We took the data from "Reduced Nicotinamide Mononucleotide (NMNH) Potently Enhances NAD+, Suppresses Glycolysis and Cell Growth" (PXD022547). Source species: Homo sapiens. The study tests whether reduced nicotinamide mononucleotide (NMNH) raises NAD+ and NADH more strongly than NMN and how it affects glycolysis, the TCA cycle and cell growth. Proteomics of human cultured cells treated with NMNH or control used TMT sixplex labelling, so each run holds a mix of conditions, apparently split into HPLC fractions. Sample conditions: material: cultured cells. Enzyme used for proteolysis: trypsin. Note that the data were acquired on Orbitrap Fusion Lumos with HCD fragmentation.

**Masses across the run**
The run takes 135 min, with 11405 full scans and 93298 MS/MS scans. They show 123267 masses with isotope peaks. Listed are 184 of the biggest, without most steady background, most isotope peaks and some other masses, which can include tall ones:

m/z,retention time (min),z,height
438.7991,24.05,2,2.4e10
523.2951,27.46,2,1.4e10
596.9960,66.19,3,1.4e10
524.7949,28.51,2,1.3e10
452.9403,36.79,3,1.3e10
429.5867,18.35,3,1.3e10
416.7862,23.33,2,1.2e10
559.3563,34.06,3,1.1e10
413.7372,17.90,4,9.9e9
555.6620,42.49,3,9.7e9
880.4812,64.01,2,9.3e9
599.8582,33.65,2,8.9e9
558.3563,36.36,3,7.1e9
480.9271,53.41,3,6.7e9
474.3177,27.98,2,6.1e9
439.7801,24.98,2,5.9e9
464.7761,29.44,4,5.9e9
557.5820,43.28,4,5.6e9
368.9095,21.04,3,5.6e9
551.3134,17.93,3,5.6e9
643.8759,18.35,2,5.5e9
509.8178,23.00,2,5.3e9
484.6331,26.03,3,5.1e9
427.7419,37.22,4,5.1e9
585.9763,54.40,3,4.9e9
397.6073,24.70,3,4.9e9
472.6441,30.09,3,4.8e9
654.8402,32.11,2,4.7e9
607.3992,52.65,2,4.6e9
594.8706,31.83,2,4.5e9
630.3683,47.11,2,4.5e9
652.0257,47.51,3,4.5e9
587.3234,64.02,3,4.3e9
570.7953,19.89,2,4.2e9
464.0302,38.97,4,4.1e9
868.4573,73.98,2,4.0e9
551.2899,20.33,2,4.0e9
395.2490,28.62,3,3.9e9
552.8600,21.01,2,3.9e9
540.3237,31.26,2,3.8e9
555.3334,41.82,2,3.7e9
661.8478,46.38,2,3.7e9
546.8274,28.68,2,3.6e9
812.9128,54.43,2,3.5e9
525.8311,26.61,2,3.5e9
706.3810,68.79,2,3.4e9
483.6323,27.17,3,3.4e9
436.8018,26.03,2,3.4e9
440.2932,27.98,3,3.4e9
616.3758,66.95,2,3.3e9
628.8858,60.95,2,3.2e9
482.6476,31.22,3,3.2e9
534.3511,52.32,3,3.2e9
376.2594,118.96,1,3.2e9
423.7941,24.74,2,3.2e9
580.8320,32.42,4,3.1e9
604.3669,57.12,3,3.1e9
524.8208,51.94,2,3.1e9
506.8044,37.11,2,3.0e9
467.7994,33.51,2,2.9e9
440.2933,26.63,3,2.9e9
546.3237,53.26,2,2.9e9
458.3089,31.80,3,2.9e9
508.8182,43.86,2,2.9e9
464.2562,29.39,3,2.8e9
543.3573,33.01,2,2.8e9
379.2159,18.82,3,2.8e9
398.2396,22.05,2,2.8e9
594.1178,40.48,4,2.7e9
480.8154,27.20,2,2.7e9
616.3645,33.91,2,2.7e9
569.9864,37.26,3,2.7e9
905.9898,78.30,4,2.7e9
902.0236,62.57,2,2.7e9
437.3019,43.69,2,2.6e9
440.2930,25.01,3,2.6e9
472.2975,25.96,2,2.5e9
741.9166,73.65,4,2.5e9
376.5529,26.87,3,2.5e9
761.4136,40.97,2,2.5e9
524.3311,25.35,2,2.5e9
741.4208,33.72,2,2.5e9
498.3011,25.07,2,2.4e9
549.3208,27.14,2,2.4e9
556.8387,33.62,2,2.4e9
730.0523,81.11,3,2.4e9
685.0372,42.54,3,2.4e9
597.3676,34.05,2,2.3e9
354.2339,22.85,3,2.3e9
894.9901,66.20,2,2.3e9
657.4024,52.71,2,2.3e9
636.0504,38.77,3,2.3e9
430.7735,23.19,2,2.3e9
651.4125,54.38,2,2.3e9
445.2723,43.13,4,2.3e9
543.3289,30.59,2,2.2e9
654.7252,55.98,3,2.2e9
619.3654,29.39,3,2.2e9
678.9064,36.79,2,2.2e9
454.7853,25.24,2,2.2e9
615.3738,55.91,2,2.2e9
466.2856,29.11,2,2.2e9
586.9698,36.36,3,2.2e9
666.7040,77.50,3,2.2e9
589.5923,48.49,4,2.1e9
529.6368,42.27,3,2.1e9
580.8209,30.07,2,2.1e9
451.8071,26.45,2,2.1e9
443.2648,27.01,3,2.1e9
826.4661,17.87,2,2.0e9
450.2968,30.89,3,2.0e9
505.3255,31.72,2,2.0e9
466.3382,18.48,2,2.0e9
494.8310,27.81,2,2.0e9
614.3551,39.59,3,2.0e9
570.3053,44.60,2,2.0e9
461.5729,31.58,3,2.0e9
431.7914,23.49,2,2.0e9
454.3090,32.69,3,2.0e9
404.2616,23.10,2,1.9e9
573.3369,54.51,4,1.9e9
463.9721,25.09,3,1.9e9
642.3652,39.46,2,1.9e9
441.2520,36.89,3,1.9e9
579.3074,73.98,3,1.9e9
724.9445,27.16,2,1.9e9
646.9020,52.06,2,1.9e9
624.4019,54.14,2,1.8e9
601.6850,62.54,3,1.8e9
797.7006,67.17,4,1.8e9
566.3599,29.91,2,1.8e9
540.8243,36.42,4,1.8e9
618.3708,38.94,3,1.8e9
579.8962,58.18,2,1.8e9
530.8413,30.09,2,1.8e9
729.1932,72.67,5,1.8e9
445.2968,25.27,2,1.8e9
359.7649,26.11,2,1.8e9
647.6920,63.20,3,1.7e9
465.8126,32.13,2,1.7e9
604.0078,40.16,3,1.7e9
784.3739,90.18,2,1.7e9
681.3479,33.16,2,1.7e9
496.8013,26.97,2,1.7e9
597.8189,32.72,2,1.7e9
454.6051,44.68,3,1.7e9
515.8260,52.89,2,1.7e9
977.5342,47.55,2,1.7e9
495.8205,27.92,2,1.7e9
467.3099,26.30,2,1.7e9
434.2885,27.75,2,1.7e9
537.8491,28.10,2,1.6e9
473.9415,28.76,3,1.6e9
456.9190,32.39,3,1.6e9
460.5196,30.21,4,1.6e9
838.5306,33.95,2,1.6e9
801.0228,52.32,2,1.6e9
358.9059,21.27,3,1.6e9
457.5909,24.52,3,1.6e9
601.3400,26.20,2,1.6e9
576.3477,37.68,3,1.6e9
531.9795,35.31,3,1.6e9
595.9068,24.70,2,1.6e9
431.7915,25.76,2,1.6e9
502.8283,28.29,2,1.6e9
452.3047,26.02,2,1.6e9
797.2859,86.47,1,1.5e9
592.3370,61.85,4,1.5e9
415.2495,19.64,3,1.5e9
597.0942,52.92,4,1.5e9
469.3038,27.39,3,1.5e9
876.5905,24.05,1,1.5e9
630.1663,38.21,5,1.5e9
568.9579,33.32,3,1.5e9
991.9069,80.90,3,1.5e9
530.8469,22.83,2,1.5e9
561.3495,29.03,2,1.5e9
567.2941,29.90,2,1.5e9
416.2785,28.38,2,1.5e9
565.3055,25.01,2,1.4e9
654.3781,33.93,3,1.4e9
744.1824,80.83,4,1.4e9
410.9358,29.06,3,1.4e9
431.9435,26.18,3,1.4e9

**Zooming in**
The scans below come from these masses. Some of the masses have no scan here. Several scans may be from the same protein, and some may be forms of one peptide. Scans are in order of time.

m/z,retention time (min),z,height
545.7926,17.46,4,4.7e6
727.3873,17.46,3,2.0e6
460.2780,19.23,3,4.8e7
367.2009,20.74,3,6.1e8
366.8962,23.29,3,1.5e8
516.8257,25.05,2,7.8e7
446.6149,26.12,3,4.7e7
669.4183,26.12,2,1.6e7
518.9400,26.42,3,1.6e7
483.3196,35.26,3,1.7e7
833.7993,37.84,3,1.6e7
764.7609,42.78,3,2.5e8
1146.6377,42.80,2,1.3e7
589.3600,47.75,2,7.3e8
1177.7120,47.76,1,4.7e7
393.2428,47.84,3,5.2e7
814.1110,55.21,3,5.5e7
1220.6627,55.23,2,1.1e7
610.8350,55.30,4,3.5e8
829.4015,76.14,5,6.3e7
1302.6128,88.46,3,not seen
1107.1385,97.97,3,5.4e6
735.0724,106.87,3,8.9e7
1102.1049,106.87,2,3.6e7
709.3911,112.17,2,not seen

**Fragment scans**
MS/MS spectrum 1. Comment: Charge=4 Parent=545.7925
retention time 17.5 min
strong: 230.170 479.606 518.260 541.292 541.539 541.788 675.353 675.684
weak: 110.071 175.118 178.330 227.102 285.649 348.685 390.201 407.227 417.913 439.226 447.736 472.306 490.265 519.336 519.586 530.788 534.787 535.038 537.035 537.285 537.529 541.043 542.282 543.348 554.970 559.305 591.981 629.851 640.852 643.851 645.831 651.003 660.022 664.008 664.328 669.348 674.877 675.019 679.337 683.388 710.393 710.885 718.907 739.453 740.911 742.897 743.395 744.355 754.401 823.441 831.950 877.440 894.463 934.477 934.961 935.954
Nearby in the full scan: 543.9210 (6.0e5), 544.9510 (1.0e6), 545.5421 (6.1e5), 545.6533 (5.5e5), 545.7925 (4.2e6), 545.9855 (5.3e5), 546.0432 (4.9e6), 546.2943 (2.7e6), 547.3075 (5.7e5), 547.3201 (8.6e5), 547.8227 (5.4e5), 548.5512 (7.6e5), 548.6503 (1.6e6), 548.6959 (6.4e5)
Interpretation: [TMT6plex]-C[Carbamidomethyl]QPEANK[TMT6plex]PTHNNRR
Estimated confidence: near certain
From: La-related protein 1B (LARP1B, Q659C4)
Annotated peaks: 175.12: y1, 559.31: y4, 348.69: y5^2+, 894.46: y7, 447.74: y7^2+, 417.91: y8^3+, 683.39: y9^2+, 718.91: y10^2+, 479.61: y10^3+, 831.95: y12^2+, 554.97: y12^3+, 390.20: b1, 518.26: b2, 744.36: b4, 643.85: b7^2+, 742.90: b9^2+, 541.29: b10^3+, 669.35: b13^3+, 542.28: y4-NH3, 679.34: y5-NH3, 877.44: y7-NH3, 439.23: y7-NH3^2+, 674.88: y9-NH3^2+, 710.39: y10-NH3^2+, 823.44: y12-NH3^2+, 490.27: a2, 541.54: precursor-NH3^4+, 227.10: int. PE, 472.31: int. NK[TMT6plex], 543.35: int. ANK[TMT6plex], 110.07: immonium H, 230.17: cleaved tag, 541.79: precursor-NH3^4+ M+1, 743.40: b9^2+ M+1

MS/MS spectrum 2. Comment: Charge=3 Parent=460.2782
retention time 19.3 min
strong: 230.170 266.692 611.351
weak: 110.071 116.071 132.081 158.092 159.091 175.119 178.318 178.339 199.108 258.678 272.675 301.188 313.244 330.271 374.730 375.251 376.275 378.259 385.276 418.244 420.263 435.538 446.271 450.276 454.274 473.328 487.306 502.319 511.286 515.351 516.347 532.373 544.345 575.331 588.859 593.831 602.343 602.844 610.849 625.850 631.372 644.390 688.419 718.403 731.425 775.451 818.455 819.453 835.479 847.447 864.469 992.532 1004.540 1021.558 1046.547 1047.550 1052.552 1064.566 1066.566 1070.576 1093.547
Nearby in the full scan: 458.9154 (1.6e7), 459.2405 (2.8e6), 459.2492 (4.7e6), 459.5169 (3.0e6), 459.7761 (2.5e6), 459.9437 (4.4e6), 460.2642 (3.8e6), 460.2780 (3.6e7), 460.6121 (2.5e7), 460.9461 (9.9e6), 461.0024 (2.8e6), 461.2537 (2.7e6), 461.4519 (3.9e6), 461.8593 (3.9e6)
Interpretation: [TMT6plex]-KWSSEK[TMT6plex]R
Estimated confidence: likely
Close rivals: K[TMT6plex]WSSEK[TMT6plex]R - long shot
Too few site-determining ions to place the modification firmly.
From: 2-oxoglutarate dehydrogenase complex component E1 (OGDH, Q02218) (or a close relative), if the peptide is right
Annotated peaks, assuming the first: 175.12: y1, 532.37: y2, 266.69: y2^2+, 374.73: y4^2+, 835.48: y5, 418.24: y5^2+, 1021.56: y6, 511.29: y6^2+, 544.35: b2, 272.68: b2^2+, 631.37: b3, 718.40: b4, 847.45: b5, 158.09: y1-NH3, 515.35: y2-NH3, 644.39: y3-NH3, 731.43: y4-NH3, 818.46: y5-NH3, 1004.54: y6-NH3, 330.27: a1, 516.35: a2, 819.45: a5, 454.27: precursor-H2O^3+, 159.09: immonium W, 230.17: cleaved tag

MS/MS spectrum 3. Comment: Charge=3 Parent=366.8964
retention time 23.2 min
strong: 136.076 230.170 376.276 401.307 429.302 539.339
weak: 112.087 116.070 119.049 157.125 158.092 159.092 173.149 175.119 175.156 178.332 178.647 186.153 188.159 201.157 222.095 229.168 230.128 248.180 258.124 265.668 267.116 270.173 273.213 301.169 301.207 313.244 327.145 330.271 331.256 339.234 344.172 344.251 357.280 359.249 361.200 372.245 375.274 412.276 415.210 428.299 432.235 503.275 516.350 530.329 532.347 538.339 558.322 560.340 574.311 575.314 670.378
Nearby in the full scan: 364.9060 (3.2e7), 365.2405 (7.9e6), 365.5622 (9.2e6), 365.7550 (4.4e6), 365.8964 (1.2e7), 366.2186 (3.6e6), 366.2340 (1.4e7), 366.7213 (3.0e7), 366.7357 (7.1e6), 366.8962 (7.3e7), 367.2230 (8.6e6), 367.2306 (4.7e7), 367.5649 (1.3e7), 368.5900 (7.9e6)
Interpretation: unknown

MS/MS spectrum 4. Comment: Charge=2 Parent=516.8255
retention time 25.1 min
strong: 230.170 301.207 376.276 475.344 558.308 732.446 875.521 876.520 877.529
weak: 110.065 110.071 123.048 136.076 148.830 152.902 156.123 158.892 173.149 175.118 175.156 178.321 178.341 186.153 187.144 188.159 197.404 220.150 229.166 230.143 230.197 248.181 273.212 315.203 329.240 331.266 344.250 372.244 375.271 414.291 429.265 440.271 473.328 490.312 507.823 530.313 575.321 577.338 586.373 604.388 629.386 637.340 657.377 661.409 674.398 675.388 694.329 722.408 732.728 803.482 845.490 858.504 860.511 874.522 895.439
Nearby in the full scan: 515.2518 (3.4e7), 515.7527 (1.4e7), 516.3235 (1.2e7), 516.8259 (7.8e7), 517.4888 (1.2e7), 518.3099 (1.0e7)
Interpretation: unidentified

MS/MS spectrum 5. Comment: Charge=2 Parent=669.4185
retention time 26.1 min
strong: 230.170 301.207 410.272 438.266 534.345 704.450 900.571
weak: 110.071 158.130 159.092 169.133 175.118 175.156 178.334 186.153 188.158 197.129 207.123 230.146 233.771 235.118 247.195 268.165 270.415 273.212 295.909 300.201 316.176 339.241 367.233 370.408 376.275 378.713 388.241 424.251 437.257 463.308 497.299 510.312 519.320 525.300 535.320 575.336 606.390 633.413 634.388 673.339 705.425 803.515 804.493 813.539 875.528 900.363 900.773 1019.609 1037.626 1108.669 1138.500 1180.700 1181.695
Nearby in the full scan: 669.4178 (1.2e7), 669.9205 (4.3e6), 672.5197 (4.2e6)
Interpretation: [TMT6plex]-AHPVAVASK[TMT6plex]
Estimated confidence: near certain
From: Methyl-CpG-binding domain protein 1 (MBD1, Q9UIS9)
Annotated peaks: 376.28: y1, 463.31: y2, 534.35: y3, 633.41: y4, 704.45: y5, 803.52: y6, 900.57: y7, 1037.63: y8, 519.32: y8^2+, 301.21: b1, 438.27: b2, 535.32: b3, 634.39: b4, 705.43: b5, 804.49: b6, 875.53: b7, 510.31: y8-H2O^2+, 273.21: a1, 410.27: a2, 606.39: a4, 169.13: int. PV-CO, 197.13: int. PV, 207.12: int. HP-CO, 235.12: int. HP, 268.17: int. PVA, 367.23: int. PVAV, 525.30: int. PVAVAS, 110.07: immonium H, 230.17: cleaved tag

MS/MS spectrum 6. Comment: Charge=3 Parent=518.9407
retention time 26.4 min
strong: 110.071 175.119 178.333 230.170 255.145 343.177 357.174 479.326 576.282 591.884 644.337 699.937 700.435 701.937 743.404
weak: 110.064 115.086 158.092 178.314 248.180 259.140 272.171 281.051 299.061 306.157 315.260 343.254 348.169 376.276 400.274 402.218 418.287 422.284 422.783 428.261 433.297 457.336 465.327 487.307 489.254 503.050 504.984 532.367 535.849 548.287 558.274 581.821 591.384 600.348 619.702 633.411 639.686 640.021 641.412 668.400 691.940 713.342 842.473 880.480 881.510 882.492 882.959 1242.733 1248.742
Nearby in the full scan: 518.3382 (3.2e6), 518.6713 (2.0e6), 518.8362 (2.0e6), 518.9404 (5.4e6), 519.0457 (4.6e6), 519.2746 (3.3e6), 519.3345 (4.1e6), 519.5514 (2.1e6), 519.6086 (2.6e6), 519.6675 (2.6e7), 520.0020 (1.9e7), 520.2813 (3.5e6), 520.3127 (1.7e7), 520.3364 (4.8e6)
Interpretation: [TMT6plex]-GDSSHVVSEGVPR
Estimated confidence: near certain
From: Biogenesis of lysosome-related organelles complex 1 subunit 4 (BLOC1S4, Q9NUP1)
Annotated peaks: 175.12: y1, 272.17: y2, 428.26: y4, 644.34: y6, 743.40: y7, 842.47: y8, 402.22: b2, 489.25: b3, 576.28: b4, 713.34: b5, 357.17: b5^2+, 158.09: y1-NH3, 255.15: y2-NH3, 558.27: b4-H2O, 348.17: b5-H2O^2+, 548.29: a4, 110.07: immonium H, 230.17: cleaved tag

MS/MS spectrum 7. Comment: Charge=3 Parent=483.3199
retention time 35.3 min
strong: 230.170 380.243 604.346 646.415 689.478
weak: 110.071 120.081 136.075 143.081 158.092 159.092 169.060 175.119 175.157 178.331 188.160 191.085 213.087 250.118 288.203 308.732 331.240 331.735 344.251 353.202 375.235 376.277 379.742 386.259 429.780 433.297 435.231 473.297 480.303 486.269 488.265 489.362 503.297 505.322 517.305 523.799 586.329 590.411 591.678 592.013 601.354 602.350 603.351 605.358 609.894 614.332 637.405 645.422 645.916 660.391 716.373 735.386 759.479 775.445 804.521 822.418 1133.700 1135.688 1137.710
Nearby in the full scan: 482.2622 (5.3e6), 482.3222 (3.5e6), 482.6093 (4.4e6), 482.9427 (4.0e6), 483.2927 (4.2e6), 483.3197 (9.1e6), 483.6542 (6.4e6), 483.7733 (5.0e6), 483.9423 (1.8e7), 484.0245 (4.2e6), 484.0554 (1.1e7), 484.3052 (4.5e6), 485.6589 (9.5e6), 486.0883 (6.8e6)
Interpretation: [TMT6plex]-GK[TMT6plex]N[Deamidated]VTLK[TMT6plex]
Estimated confidence: very likely
From: Nucleosome assembly protein 1-like 1 (NAP1L1, P55209) (or a close relative)
Annotated peaks: 376.28: y1, 489.36: y2, 590.41: y3, 689.48: y4, 759.48: b3, 380.24: b3^2+, 429.78: b4^2+, 480.30: b5^2+, 230.17: cleaved tag

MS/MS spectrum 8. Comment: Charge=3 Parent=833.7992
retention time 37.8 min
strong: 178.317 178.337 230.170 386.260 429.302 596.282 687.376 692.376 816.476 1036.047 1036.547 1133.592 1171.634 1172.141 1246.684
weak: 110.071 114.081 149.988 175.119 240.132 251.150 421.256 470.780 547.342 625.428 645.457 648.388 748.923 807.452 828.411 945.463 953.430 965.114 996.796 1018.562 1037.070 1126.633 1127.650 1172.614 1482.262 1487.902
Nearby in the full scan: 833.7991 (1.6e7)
Interpretation: AK[TMT6plex]PVWYAGRDPAAAPATGNK[TMT6plex]
Estimated confidence: very likely
From: 2-oxoglutarate dehydrogenase complex component E1 (OGDH, Q02218)
Annotated peaks: 547.34: y3, 648.39: y4, 816.48: y6, 1126.63: y10, 1036.05: y18^2+, 429.30: b2, 625.43: b4, 687.38: b10^2+, 470.78: y8-H2O^2+, 240.13: int. PAA, 230.17: cleaved tag, 1036.55: y18^2+ M+1

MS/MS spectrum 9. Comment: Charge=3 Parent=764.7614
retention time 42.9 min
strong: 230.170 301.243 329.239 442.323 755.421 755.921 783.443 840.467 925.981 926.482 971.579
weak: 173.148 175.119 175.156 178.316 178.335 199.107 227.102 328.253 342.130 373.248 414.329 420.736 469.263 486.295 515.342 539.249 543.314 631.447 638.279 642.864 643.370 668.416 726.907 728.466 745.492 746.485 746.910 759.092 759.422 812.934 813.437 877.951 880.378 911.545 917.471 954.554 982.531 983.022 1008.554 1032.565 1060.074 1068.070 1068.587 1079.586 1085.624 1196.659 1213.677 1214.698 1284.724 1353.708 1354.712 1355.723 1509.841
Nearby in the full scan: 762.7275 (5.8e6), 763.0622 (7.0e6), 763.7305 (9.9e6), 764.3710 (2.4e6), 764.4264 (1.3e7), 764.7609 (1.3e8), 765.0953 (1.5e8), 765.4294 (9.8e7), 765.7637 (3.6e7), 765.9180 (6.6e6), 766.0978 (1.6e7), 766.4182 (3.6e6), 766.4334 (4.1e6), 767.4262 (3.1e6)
Interpretation: [TMT6plex]-VIPEDGPAAQNPENVK[TMT6plex]R
Estimated confidence: near certain
From: 2-oxoglutarate dehydrogenase complex component E1 (OGDH, Q02218)
Annotated peaks: 175.12: y1, 631.45: y3, 745.49: y4, 373.25: y4^2+, 971.58: y6, 486.30: y6^2+, 1085.62: y7, 543.31: y7^2+, 1213.68: y8, 1284.72: y9, 642.86: y9^2+, 726.91: y11^2+, 1509.84: y12, 755.42: y12^2+, 812.93: y13^2+, 925.98: y15^2+, 982.53: y16^2+, 329.24: b1, 442.32: b2, 668.42: b4, 783.44: b5, 840.47: b6, 1008.55: b8, 1079.59: b9, 728.47: y4-NH3, 954.55: y6-NH3, 1068.59: y7-NH3, 1196.66: y8-NH3, 746.91: y12-NH3^2+, 917.47: y15-NH3^2+, 301.24: a1, 414.33: a2, 759.09: precursor-NH3^3+, 199.11: int. PE-CO, 227.10: int. PE, 342.13: int. PED, 230.17: cleaved tag, 643.37: y9^2+ M+1, 755.92: y12^2+ M+1, 759.42: precursor-NH3^3+ M+1, 813.44: y13^2+ M+1, 926.48: y15^2+ M+1

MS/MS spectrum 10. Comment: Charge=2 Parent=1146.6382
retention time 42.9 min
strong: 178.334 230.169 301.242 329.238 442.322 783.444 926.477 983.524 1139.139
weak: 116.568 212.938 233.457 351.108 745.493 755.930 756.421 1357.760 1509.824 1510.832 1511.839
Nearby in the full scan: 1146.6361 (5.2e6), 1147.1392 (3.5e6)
The same neutral mass as scan 9, in a different charge state and at about the same time. Recurring here: scan 9's b1, b2, b5, y4 and y12.
Interpretation: [TMT6plex]-VIPEDGPAAQNPENVK[TMT6plex]R
Estimated confidence: very likely
From: 2-oxoglutarate dehydrogenase complex component E1 (OGDH, Q02218)
Annotated peaks: 745.49: y4, 1509.82: y12, 329.24: b1, 442.32: b2, 783.44: b5, 301.24: a1, 230.17: cleaved tag, 1510.83: y12 M+1, 1511.84: y12 M+2

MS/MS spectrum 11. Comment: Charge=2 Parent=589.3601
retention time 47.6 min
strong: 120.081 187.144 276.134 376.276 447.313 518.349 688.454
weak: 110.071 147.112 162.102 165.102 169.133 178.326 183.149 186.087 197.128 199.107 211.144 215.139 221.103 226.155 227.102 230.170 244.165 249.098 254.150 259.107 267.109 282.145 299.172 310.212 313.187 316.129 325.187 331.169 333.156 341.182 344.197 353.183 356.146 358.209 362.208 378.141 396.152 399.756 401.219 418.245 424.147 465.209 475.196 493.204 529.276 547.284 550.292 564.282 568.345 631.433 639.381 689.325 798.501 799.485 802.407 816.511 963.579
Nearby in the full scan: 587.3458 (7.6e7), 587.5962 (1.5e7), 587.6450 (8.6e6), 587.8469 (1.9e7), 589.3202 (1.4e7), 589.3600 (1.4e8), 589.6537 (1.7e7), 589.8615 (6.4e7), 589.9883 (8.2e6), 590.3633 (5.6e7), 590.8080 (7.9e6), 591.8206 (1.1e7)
Interpretation: TIFQGIAAK[TMT6plex]
Estimated confidence: near certain
From: 6-phosphogluconate dehydrogenase, decarboxylating (PGD, P52209)
Annotated peaks: 376.28: y1, 447.31: y2, 518.35: y3, 631.43: y4, 688.45: y5, 816.51: y6, 963.58: y7, 215.14: b2, 362.21: b3, 547.28: b5, 799.49: y6-NH3, 197.13: b2-H2O, 344.20: b3-H2O, 529.28: b5-H2O, 187.14: a2, 186.09: int. QG, 276.13: int. FQ, 299.17: int. QGI, 313.19: int. GIAA, 333.16: int. FQG, 120.08: immonium F, 230.17: cleaved tag

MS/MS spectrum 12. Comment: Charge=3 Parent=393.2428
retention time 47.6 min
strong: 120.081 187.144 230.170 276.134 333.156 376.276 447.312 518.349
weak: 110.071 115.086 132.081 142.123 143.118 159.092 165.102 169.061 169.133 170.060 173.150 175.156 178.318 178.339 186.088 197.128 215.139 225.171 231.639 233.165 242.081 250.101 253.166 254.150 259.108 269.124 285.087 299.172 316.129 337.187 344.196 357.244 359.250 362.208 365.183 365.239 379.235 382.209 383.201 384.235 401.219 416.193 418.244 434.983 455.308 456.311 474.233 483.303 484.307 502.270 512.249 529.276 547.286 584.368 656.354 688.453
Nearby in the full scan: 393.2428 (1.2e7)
The same neutral mass as scan 11, at another charge and at about the same time. The peaks in common include scan 11's b2, b3, b5, y1, y2, y3 and y5.
Interpretation: TIFQGIAAK[TMT6plex]
Estimated confidence: near certain
From: 6-phosphogluconate dehydrogenase, decarboxylating (PGD, P52209)
Annotated peaks: 376.28: y1, 447.31: y2, 518.35: y3, 688.45: y5, 215.14: b2, 362.21: b3, 547.29: b5, 359.25: y1-NH3, 197.13: b2-H2O, 344.20: b3-H2O, 529.28: b5-H2O, 187.14: a2, 186.09: int. QG, 276.13: int. FQ, 299.17: int. QGI, 333.16: int. FQG, 120.08: immonium F, 230.17: cleaved tag

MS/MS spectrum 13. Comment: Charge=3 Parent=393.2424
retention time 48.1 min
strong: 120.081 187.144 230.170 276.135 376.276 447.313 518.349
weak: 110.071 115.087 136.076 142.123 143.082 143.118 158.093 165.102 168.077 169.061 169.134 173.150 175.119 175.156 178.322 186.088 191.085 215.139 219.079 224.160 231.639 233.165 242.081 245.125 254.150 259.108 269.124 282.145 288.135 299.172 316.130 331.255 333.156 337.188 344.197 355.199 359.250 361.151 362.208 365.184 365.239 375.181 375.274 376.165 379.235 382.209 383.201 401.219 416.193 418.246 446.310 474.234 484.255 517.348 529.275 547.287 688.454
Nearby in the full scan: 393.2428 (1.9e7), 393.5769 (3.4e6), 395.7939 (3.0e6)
Same neutral mass as scan 11, at another charge and at about the same time. Recurring here: scan 11's b2, b3, b5, y1, y2, y3 and y5.
Interpretation: TIFQGIAAK[TMT6plex]
Estimated confidence: near certain
From: 6-phosphogluconate dehydrogenase, decarboxylating (PGD, P52209)
Annotated peaks: 376.28: y1, 447.31: y2, 224.16: y2^2+, 518.35: y3, 688.45: y5, 215.14: b2, 362.21: b3, 547.29: b5, 359.25: y1-NH3, 344.20: b3-H2O, 529.28: b5-H2O, 187.14: a2, 115.09: int. AA-CO, 143.08: int. AA, 158.09: int. QG-CO, 186.09: int. QG, 276.14: int. FQ, 299.17: int. QGI, 333.16: int. FQG, 120.08: immonium F, 230.17: cleaved tag

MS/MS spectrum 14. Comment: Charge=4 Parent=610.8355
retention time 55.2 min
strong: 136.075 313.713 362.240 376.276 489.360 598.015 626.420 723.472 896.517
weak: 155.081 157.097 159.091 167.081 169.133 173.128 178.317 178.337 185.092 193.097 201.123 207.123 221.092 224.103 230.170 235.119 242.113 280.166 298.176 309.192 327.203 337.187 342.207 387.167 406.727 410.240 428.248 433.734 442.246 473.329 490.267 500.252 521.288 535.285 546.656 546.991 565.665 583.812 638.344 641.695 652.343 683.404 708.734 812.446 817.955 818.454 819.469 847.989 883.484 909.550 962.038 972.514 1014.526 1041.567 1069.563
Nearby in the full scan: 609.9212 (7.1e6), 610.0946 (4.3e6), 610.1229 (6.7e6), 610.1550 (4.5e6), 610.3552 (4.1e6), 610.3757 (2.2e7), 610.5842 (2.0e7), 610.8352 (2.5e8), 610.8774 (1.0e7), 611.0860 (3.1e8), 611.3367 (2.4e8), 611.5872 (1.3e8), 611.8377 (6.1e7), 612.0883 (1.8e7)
Interpretation: YGPSLMPGGNK[TMT6plex]EAWPHIK[TMT6plex]
Estimated confidence: near certain
From: 6-phosphogluconate dehydrogenase, decarboxylating (PGD, P52209)
Annotated peaks: 376.28: y1, 489.36: y2, 626.42: y3, 313.71: y3^2+, 723.47: y4, 362.24: y4^2+, 909.55: y5, 546.66: y10^3+, 847.99: y11^2+, 565.67: y11^3+, 896.52: y12^2+, 598.02: y12^3+, 962.04: y13^2+, 641.70: y13^3+, 221.09: b2, 387.17: b4-H2O, 500.25: b5-H2O, 193.10: a2, 155.08: int. GP, 157.10: int. PS-CO, 167.08: int. PS-H2O, 173.13: int. SL-CO, 185.09: int. PS, 201.12: int. SL, 207.12: int. PH-CO, 224.10: int. GPS-H2O, 235.12: int. PH, 242.11: int. GPS, 280.17: int. PSL-H2O, 298.18: int. PSL, 683.40: int. PGGNK[TMT6plex], 812.45: int. PGGNK[TMT6plex]E, 136.08: immonium Y, 159.09: immonium W, 230.17: cleaved tag, 546.99: y10^3+ M+1

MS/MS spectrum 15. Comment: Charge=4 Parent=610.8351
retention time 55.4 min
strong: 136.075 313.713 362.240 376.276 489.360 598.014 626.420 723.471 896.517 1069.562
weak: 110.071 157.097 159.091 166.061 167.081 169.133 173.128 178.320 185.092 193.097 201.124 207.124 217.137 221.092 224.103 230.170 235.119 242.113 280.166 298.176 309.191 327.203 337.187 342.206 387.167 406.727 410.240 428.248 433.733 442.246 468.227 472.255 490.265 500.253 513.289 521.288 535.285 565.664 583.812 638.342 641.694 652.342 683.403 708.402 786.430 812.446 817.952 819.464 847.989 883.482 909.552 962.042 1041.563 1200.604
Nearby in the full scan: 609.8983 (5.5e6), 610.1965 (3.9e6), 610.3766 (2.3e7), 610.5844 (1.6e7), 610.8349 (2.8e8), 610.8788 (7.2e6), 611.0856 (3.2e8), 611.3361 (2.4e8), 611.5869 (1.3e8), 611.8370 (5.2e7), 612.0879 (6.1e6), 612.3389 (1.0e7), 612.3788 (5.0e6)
Same precursor as scan 14 and at about the same time. Recurring here: scan 14's y4^2+, y5, y11^2+, y11^3+, y12^2+, y12^3+, y13^2+ and y13^3+.
Interpretation: YGPSLMPGGNK[TMT6plex]EAWPHIK[TMT6plex]
Estimated confidence: near certain
From: 6-phosphogluconate dehydrogenase, decarboxylating (PGD, P52209)
Annotated peaks: 376.28: y1, 489.36: y2, 626.42: y3, 313.71: y3^2+, 723.47: y4, 362.24: y4^2+, 909.55: y5, 847.99: y11^2+, 565.66: y11^3+, 896.52: y12^2+, 598.01: y12^3+, 962.04: y13^2+, 641.69: y13^3+, 708.40: y15^3+, 221.09: b2, 387.17: b4-H2O, 500.25: b5-H2O, 193.10: a2, 157.10: int. PS-CO, 167.08: int. PS-H2O, 173.13: int. SL-CO, 185.09: int. PS, 201.12: int. SL, 207.12: int. PH-CO, 224.10: int. GPS-H2O, 235.12: int. PH, 242.11: int. GPS, 280.17: int. PSL-H2O, 298.18: int. PSL, 683.40: int. PGGNK[TMT6plex], 812.45: int. PGGNK[TMT6plex]E, 110.07: immonium H, 136.08: immonium Y, 159.09: immonium W, 230.17: cleaved tag

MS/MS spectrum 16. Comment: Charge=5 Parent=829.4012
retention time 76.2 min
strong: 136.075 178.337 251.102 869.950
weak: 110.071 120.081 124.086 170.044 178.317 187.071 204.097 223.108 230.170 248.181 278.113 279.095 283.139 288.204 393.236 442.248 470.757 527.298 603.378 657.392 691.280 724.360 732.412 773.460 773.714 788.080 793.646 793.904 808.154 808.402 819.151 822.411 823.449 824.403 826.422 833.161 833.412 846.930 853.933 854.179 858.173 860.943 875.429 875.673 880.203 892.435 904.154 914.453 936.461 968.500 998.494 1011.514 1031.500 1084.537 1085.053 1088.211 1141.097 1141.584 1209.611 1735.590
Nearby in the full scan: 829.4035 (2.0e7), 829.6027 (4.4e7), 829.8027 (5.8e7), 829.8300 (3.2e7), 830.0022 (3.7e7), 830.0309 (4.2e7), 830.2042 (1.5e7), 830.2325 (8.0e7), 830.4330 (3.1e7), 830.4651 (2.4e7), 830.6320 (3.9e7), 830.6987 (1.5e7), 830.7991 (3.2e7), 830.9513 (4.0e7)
Interpretation: DYFGAHTYELLAK[TMT6plex]PGQFIHTNWTGHGGTVSSSSYNA
Estimated confidence: toss-up
From: 6-phosphogluconate dehydrogenase, decarboxylating (PGD, P52209), if the peptide is right
Annotated peaks: 204.10: y2, 279.10: b2, 691.28: b6, 869.95: b13^2+, 1084.54: b17^2+, 1141.10: b18^2+, 1209.61: b19^2+, 187.07: y2-NH3, 860.94: b13-H2O^2+, 251.10: a2, 283.14: int. PGQ, 110.07: immonium H, 120.08: immonium F, 136.08: immonium Y, 230.17: cleaved tag

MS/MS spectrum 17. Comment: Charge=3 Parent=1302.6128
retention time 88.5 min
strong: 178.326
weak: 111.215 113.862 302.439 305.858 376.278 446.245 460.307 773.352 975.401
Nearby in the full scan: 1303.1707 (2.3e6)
Interpretation: [TMT6plex]-SEPDDSDPFSFDGPEIMGC[Carbamidomethyl]TGC[Carbamidomethyl]QIDWK[TMT6plex]K[TMT6plex]
Estimated confidence: toss-up
From: Nucleosome assembly protein 1-like 1 (NAP1L1, P55209), if the peptide is right
Annotated peaks: 376.28: y1, 460.31: y3^2+, 446.25: b2, 773.35: b5, 975.40: b7

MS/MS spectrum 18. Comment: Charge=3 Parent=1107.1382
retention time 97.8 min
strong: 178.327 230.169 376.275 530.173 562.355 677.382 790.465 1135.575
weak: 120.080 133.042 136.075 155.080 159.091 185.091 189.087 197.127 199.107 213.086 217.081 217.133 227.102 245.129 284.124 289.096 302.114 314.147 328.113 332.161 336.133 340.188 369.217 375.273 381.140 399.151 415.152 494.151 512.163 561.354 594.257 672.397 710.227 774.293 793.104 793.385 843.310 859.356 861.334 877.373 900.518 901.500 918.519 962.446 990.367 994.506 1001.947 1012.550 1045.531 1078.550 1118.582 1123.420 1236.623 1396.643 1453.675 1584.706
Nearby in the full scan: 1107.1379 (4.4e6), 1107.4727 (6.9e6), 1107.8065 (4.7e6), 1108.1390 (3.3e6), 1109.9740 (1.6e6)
Interpretation: SEPDDSDPFSFDGPEIMGC[Carbamidomethyl]TGC[Carbamidomethyl]QIDWK[TMT6plex]
Estimated confidence: near certain
From: Nucleosome assembly protein 1-like 1 (NAP1L1, P55209)
Annotated peaks: 376.28: y1, 562.36: y2, 677.38: y3, 790.47: y4, 918.52: y5, 1078.55: y6, 1135.58: y7, 1236.62: y8, 1396.64: y9, 1453.68: y10, 1584.71: y11, 962.45: y14^2+, 217.08: b2, 990.37: b9, 900.52: y5-H2O, 901.50: y5-NH3, 189.09: a2, 155.08: int. GP, 185.09: int. PD-CO, 199.11: int. EP-CO, 213.09: int. PD, 217.13: int. PF-CO, 227.10: int. EP, 245.13: int. PF, 284.12: int. GPE, 289.10: int. C[Carbamidomethyl]Q, 302.11: int. DW, 314.15: int. PFS-H2O, 328.11: int. PDD, 332.16: int. PFS, 340.19: int. PEI, 399.15: int. DGPE, 530.17: int. PDDSD, 594.26: int. PFSFD, 120.08: immonium F, 133.04: immonium C(cam), 159.09: immonium W, 230.17: cleaved tag

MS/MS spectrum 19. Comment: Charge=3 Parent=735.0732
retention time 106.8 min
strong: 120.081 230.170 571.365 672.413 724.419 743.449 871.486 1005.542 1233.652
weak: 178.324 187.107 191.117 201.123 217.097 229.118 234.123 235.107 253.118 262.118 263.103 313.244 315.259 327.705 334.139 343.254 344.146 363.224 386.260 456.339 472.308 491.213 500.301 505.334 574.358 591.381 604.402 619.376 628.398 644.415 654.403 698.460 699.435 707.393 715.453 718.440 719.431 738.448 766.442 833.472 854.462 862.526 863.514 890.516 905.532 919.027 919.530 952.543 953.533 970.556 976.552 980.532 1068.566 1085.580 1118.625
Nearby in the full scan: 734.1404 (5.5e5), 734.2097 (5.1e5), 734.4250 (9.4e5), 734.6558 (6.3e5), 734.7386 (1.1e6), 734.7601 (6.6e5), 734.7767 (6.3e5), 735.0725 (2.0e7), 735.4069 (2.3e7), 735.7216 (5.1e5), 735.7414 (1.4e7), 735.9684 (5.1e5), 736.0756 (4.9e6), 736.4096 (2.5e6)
Interpretation: [TMT6plex]-LLDTAFDLDVFK[TMT6plex]NFS
Estimated confidence: near certain
From: 2-oxoglutarate dehydrogenase complex component E1 (OGDH, Q02218)
Annotated peaks: 253.12: y2, 724.42: y4, 871.49: y5, 970.56: y6, 1085.58: y7, 343.25: b1, 456.34: b2, 571.37: b3, 672.41: b4, 743.45: b5, 890.52: b6, 1005.54: b7, 1118.63: b8, 1233.65: b9, 919.03: b12^2+, 235.11: y2-H2O, 707.39: y4-NH3, 854.46: y5-NH3, 952.54: y6-H2O, 953.53: y6-NH3, 654.40: b4-H2O, 315.26: a1, 644.42: a4, 715.45: a5, 862.53: a6, 201.12: int. LD-CO, 229.12: int. LD, 234.12: int. NF-CO, 262.12: int. NF, 263.10: int. FD, 334.14: int. AFD, 344.15: int. DLD, 472.31: int. K[TMT6plex]N, 491.21: int. FDLD, 505.33: int. FK[TMT6plex], 604.40: int. VFK[TMT6plex], 619.38: int. FK[TMT6plex]N, 718.44: int. VFK[TMT6plex]N, 719.43: int. DVFK[TMT6plex], 766.44: int. FK[TMT6plex]NF, 120.08: immonium F, 230.17: cleaved tag

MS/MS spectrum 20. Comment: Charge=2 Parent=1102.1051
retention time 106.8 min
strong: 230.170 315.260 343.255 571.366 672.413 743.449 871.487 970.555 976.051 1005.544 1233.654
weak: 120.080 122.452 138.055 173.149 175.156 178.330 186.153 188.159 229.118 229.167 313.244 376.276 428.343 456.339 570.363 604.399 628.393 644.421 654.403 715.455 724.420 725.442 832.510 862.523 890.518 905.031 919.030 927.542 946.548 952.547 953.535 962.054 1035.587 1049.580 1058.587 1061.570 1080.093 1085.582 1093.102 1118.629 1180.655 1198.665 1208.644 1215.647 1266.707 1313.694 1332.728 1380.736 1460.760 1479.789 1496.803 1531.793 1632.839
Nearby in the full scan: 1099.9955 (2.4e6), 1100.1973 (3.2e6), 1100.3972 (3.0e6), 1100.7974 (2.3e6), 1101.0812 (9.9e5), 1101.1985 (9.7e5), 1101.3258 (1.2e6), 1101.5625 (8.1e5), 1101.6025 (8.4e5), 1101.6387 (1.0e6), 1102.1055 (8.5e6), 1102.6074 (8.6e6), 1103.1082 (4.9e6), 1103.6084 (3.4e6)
The same neutral mass as scan 19, at another charge and at about the same time. Shared peaks include scan 19's b7, b8, b9, b12^2+, y4, y5, y6 and y7.
Interpretation: [TMT6plex]-LLDTAFDLDVFK[TMT6plex]NFS
Estimated confidence: near certain
From: 2-oxoglutarate dehydrogenase complex component E1 (OGDH, Q02218)
Annotated peaks: 724.42: y4, 871.49: y5, 970.56: y6, 1085.58: y7, 1198.67: y8, 1313.69: y9, 1460.76: y10, 1531.79: y11, 1632.84: y12, 343.26: b1, 456.34: b2, 571.37: b3, 672.41: b4, 743.45: b5, 890.52: b6, 1005.54: b7, 1118.63: b8, 1233.65: b9, 1332.73: b10, 1479.79: b11, 919.03: b12^2+, 976.05: b13^2+, 1049.58: b14^2+, 952.55: y6-H2O, 953.54: y6-NH3, 1180.66: y8-H2O, 654.40: b4-H2O, 725.44: b5-H2O, 1215.65: b9-H2O, 315.26: a1, 428.34: a2, 644.42: a4, 715.46: a5, 862.52: a6, 1093.10: precursor-H2O^2+, 229.12: int. LD, 604.40: int. VFK[TMT6plex], 120.08: immonium F, 230.17: cleaved tag

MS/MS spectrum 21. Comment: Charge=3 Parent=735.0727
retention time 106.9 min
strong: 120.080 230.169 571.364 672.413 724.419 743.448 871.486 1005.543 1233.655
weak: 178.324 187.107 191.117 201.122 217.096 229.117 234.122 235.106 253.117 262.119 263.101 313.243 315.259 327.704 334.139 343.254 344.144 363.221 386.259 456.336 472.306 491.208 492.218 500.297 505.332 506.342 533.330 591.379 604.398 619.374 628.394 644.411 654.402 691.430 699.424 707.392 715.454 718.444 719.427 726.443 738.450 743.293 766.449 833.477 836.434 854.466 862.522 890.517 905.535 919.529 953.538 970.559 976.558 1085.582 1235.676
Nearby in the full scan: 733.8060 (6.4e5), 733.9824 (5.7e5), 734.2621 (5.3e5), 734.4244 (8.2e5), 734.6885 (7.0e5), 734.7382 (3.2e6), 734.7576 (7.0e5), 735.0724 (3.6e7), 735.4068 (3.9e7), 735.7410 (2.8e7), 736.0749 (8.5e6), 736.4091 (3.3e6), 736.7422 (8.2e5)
The same neutral mass as scan 20, in a different charge state and at about the same time. Recurring here: scan 20's b5, b6, b7, b9, y4, y5, y6 and y7.
Interpretation: [TMT6plex]-LLDTAFDLDVFK[TMT6plex]NFS
Estimated confidence: near certain
From: 2-oxoglutarate dehydrogenase complex component E1 (OGDH, Q02218)
Annotated peaks: 253.12: y2, 724.42: y4, 871.49: y5, 970.56: y6, 1085.58: y7, 343.25: b1, 456.34: b2, 571.36: b3, 672.41: b4, 743.45: b5, 890.52: b6, 1005.54: b7, 1233.66: b9, 235.11: y2-H2O, 707.39: y4-NH3, 854.47: y5-NH3, 654.40: b4-H2O, 315.26: a1, 715.45: a5, 862.52: a6, 201.12: int. LD-CO, 229.12: int. LD, 234.12: int. NF-CO, 262.12: int. NF, 263.10: int. FD, 334.14: int. AFD, 344.14: int. DLD, 472.31: int. K[TMT6plex]N, 505.33: int. FK[TMT6plex], 604.40: int. VFK[TMT6plex], 619.37: int. FK[TMT6plex]N, 718.44: int. VFK[TMT6plex]N, 719.43: int. DVFK[TMT6plex], 766.45: int. FK[TMT6plex]NF, 120.08: immonium F, 230.17: cleaved tag

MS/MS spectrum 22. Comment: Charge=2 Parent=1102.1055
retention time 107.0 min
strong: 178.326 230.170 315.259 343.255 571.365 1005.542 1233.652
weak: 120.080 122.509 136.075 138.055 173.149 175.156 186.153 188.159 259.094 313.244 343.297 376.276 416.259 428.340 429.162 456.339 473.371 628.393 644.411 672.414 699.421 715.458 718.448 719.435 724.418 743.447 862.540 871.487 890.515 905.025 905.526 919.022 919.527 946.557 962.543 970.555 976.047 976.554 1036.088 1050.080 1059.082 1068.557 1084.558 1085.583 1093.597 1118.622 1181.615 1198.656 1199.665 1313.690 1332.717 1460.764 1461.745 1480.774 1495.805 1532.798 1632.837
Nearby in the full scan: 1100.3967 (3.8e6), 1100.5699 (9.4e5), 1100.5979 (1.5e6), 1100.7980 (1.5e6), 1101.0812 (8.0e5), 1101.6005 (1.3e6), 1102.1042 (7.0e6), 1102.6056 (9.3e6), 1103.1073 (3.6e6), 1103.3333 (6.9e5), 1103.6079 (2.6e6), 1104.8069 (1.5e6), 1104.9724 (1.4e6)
Same neutral mass as scan 21, in a different charge state and at about the same time. The peaks in common include scan 21's b5, b6, b7, b9, y4, y5, y6 and y7.
Interpretation: [TMT6plex]-LLDTAFDLDVFK[TMT6plex]NFS
Estimated confidence: near certain
From: 2-oxoglutarate dehydrogenase complex component E1 (OGDH, Q02218)
Annotated peaks: 724.42: y4, 871.49: y5, 970.56: y6, 1085.58: y7, 1198.66: y8, 1313.69: y9, 1460.76: y10, 1632.84: y12, 343.26: b1, 456.34: b2, 571.37: b3, 672.41: b4, 743.45: b5, 890.52: b6, 1005.54: b7, 1118.62: b8, 1233.65: b9, 1332.72: b10, 919.02: b12^2+, 976.05: b13^2+, 1068.56: y7-NH3, 315.26: a1, 428.34: a2, 715.46: a5, 1093.60: precursor-NH3^2+, 120.08: immonium F, 230.17: cleaved tag, 919.53: b12^2+ M+1, 976.55: b13^2+ M+1, 1199.67: y8 M+1

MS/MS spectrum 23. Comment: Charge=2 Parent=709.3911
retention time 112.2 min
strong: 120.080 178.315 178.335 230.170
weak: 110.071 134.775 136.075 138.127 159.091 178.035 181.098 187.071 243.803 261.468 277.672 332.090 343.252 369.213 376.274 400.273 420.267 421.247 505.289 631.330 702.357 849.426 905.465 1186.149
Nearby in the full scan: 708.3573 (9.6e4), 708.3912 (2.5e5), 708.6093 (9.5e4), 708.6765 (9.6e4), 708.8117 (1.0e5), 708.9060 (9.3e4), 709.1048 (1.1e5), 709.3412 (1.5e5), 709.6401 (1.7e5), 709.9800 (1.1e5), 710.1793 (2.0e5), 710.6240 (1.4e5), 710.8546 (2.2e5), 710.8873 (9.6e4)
Interpretation: unidentified

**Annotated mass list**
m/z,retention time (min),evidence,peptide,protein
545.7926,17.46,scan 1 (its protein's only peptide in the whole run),[TMT6plex]-C[Carbamidomethyl]QPEANK[TMT6plex]PTHNNRR,LARP1B (rests on one peptide)
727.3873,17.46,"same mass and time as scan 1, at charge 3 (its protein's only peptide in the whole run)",[TMT6plex]-C[Carbamidomethyl]QPEANK[TMT6plex]PTHNNRR,LARP1B (rests on one peptide)
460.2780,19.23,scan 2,[TMT6plex]-KWSSEK[TMT6plex]R (uncertain),"OGDH (or a close relative), if the peptide is right"
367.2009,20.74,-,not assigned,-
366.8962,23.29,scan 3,not assigned,-
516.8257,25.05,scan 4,not assigned,-
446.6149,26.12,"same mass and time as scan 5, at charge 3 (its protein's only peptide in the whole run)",[TMT6plex]-AHPVAVASK[TMT6plex],MBD1 (rests on one peptide)
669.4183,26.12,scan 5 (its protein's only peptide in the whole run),[TMT6plex]-AHPVAVASK[TMT6plex],MBD1 (rests on one peptide)
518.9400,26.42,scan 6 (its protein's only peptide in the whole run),[TMT6plex]-GDSSHVVSEGVPR,BLOC1S4 (rests on one peptide)
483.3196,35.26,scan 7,[TMT6plex]-GK[TMT6plex]N[Deamidated]VTLK[TMT6plex],NAP1L1 (or a close relative)
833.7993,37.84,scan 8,AK[TMT6plex]PVWYAGRDPAAAPATGNK[TMT6plex],OGDH
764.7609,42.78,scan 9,[TMT6plex]-VIPEDGPAAQNPENVK[TMT6plex]R,OGDH
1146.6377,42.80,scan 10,[TMT6plex]-VIPEDGPAAQNPENVK[TMT6plex]R,OGDH
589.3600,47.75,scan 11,TIFQGIAAK[TMT6plex],PGD
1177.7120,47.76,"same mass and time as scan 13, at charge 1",TIFQGIAAK[TMT6plex],PGD
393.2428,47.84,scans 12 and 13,TIFQGIAAK[TMT6plex],PGD
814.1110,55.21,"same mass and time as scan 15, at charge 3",YGPSLMPGGNK[TMT6plex]EAWPHIK[TMT6plex],PGD
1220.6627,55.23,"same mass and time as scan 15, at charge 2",YGPSLMPGGNK[TMT6plex]EAWPHIK[TMT6plex],PGD
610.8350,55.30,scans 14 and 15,YGPSLMPGGNK[TMT6plex]EAWPHIK[TMT6plex],PGD
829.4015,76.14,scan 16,DYFGAHTYELLAK[TMT6plex]PGQFIHTNWTGHGGTVSSSSYNA (uncertain),"PGD, if the peptide is right"
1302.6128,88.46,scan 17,[TMT6plex]-SEPDDSDPFSFDGPEIMGC[Carbamidomethyl]TGC[Carbamidomethyl]QIDWK[TMT6plex]K[TMT6plex] (uncertain),"NAP1L1, if the peptide is right"
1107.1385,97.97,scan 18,SEPDDSDPFSFDGPEIMGC[Carbamidomethyl]TGC[Carbamidomethyl]QIDWK[TMT6plex],NAP1L1
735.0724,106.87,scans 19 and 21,[TMT6plex]-LLDTAFDLDVFK[TMT6plex]NFS,OGDH
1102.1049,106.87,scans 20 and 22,[TMT6plex]-LLDTAFDLDVFK[TMT6plex]NFS,OGDH
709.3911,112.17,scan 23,not assigned,-

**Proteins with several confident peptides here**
- Scans 7 and 18: 2 peptides of Nucleosome assembly protein 1-like 1 (NAP1L1, P55209). These scans cover residues 237-263 and 265-271 of its 391 residues. 1 of the peptides could also come from a close relative. Scan 17 may belong here too.
- Scans 8, 9, 10, 19, 20, 21 and 22: 3 peptides of 2-oxoglutarate dehydrogenase complex component E1 (OGDH, Q02218). These scans cover residues 884-900, 980-999 and 1009-1023 of its 1023 residues. Scan 2 may belong here too.
- Scans 11, 12, 13, 14 and 15: 2 peptides of 6-phosphogluconate dehydrogenase, decarboxylating (PGD, P52209). These scans cover residues 137-163 of its 483 residues. Scan 16 may belong here too.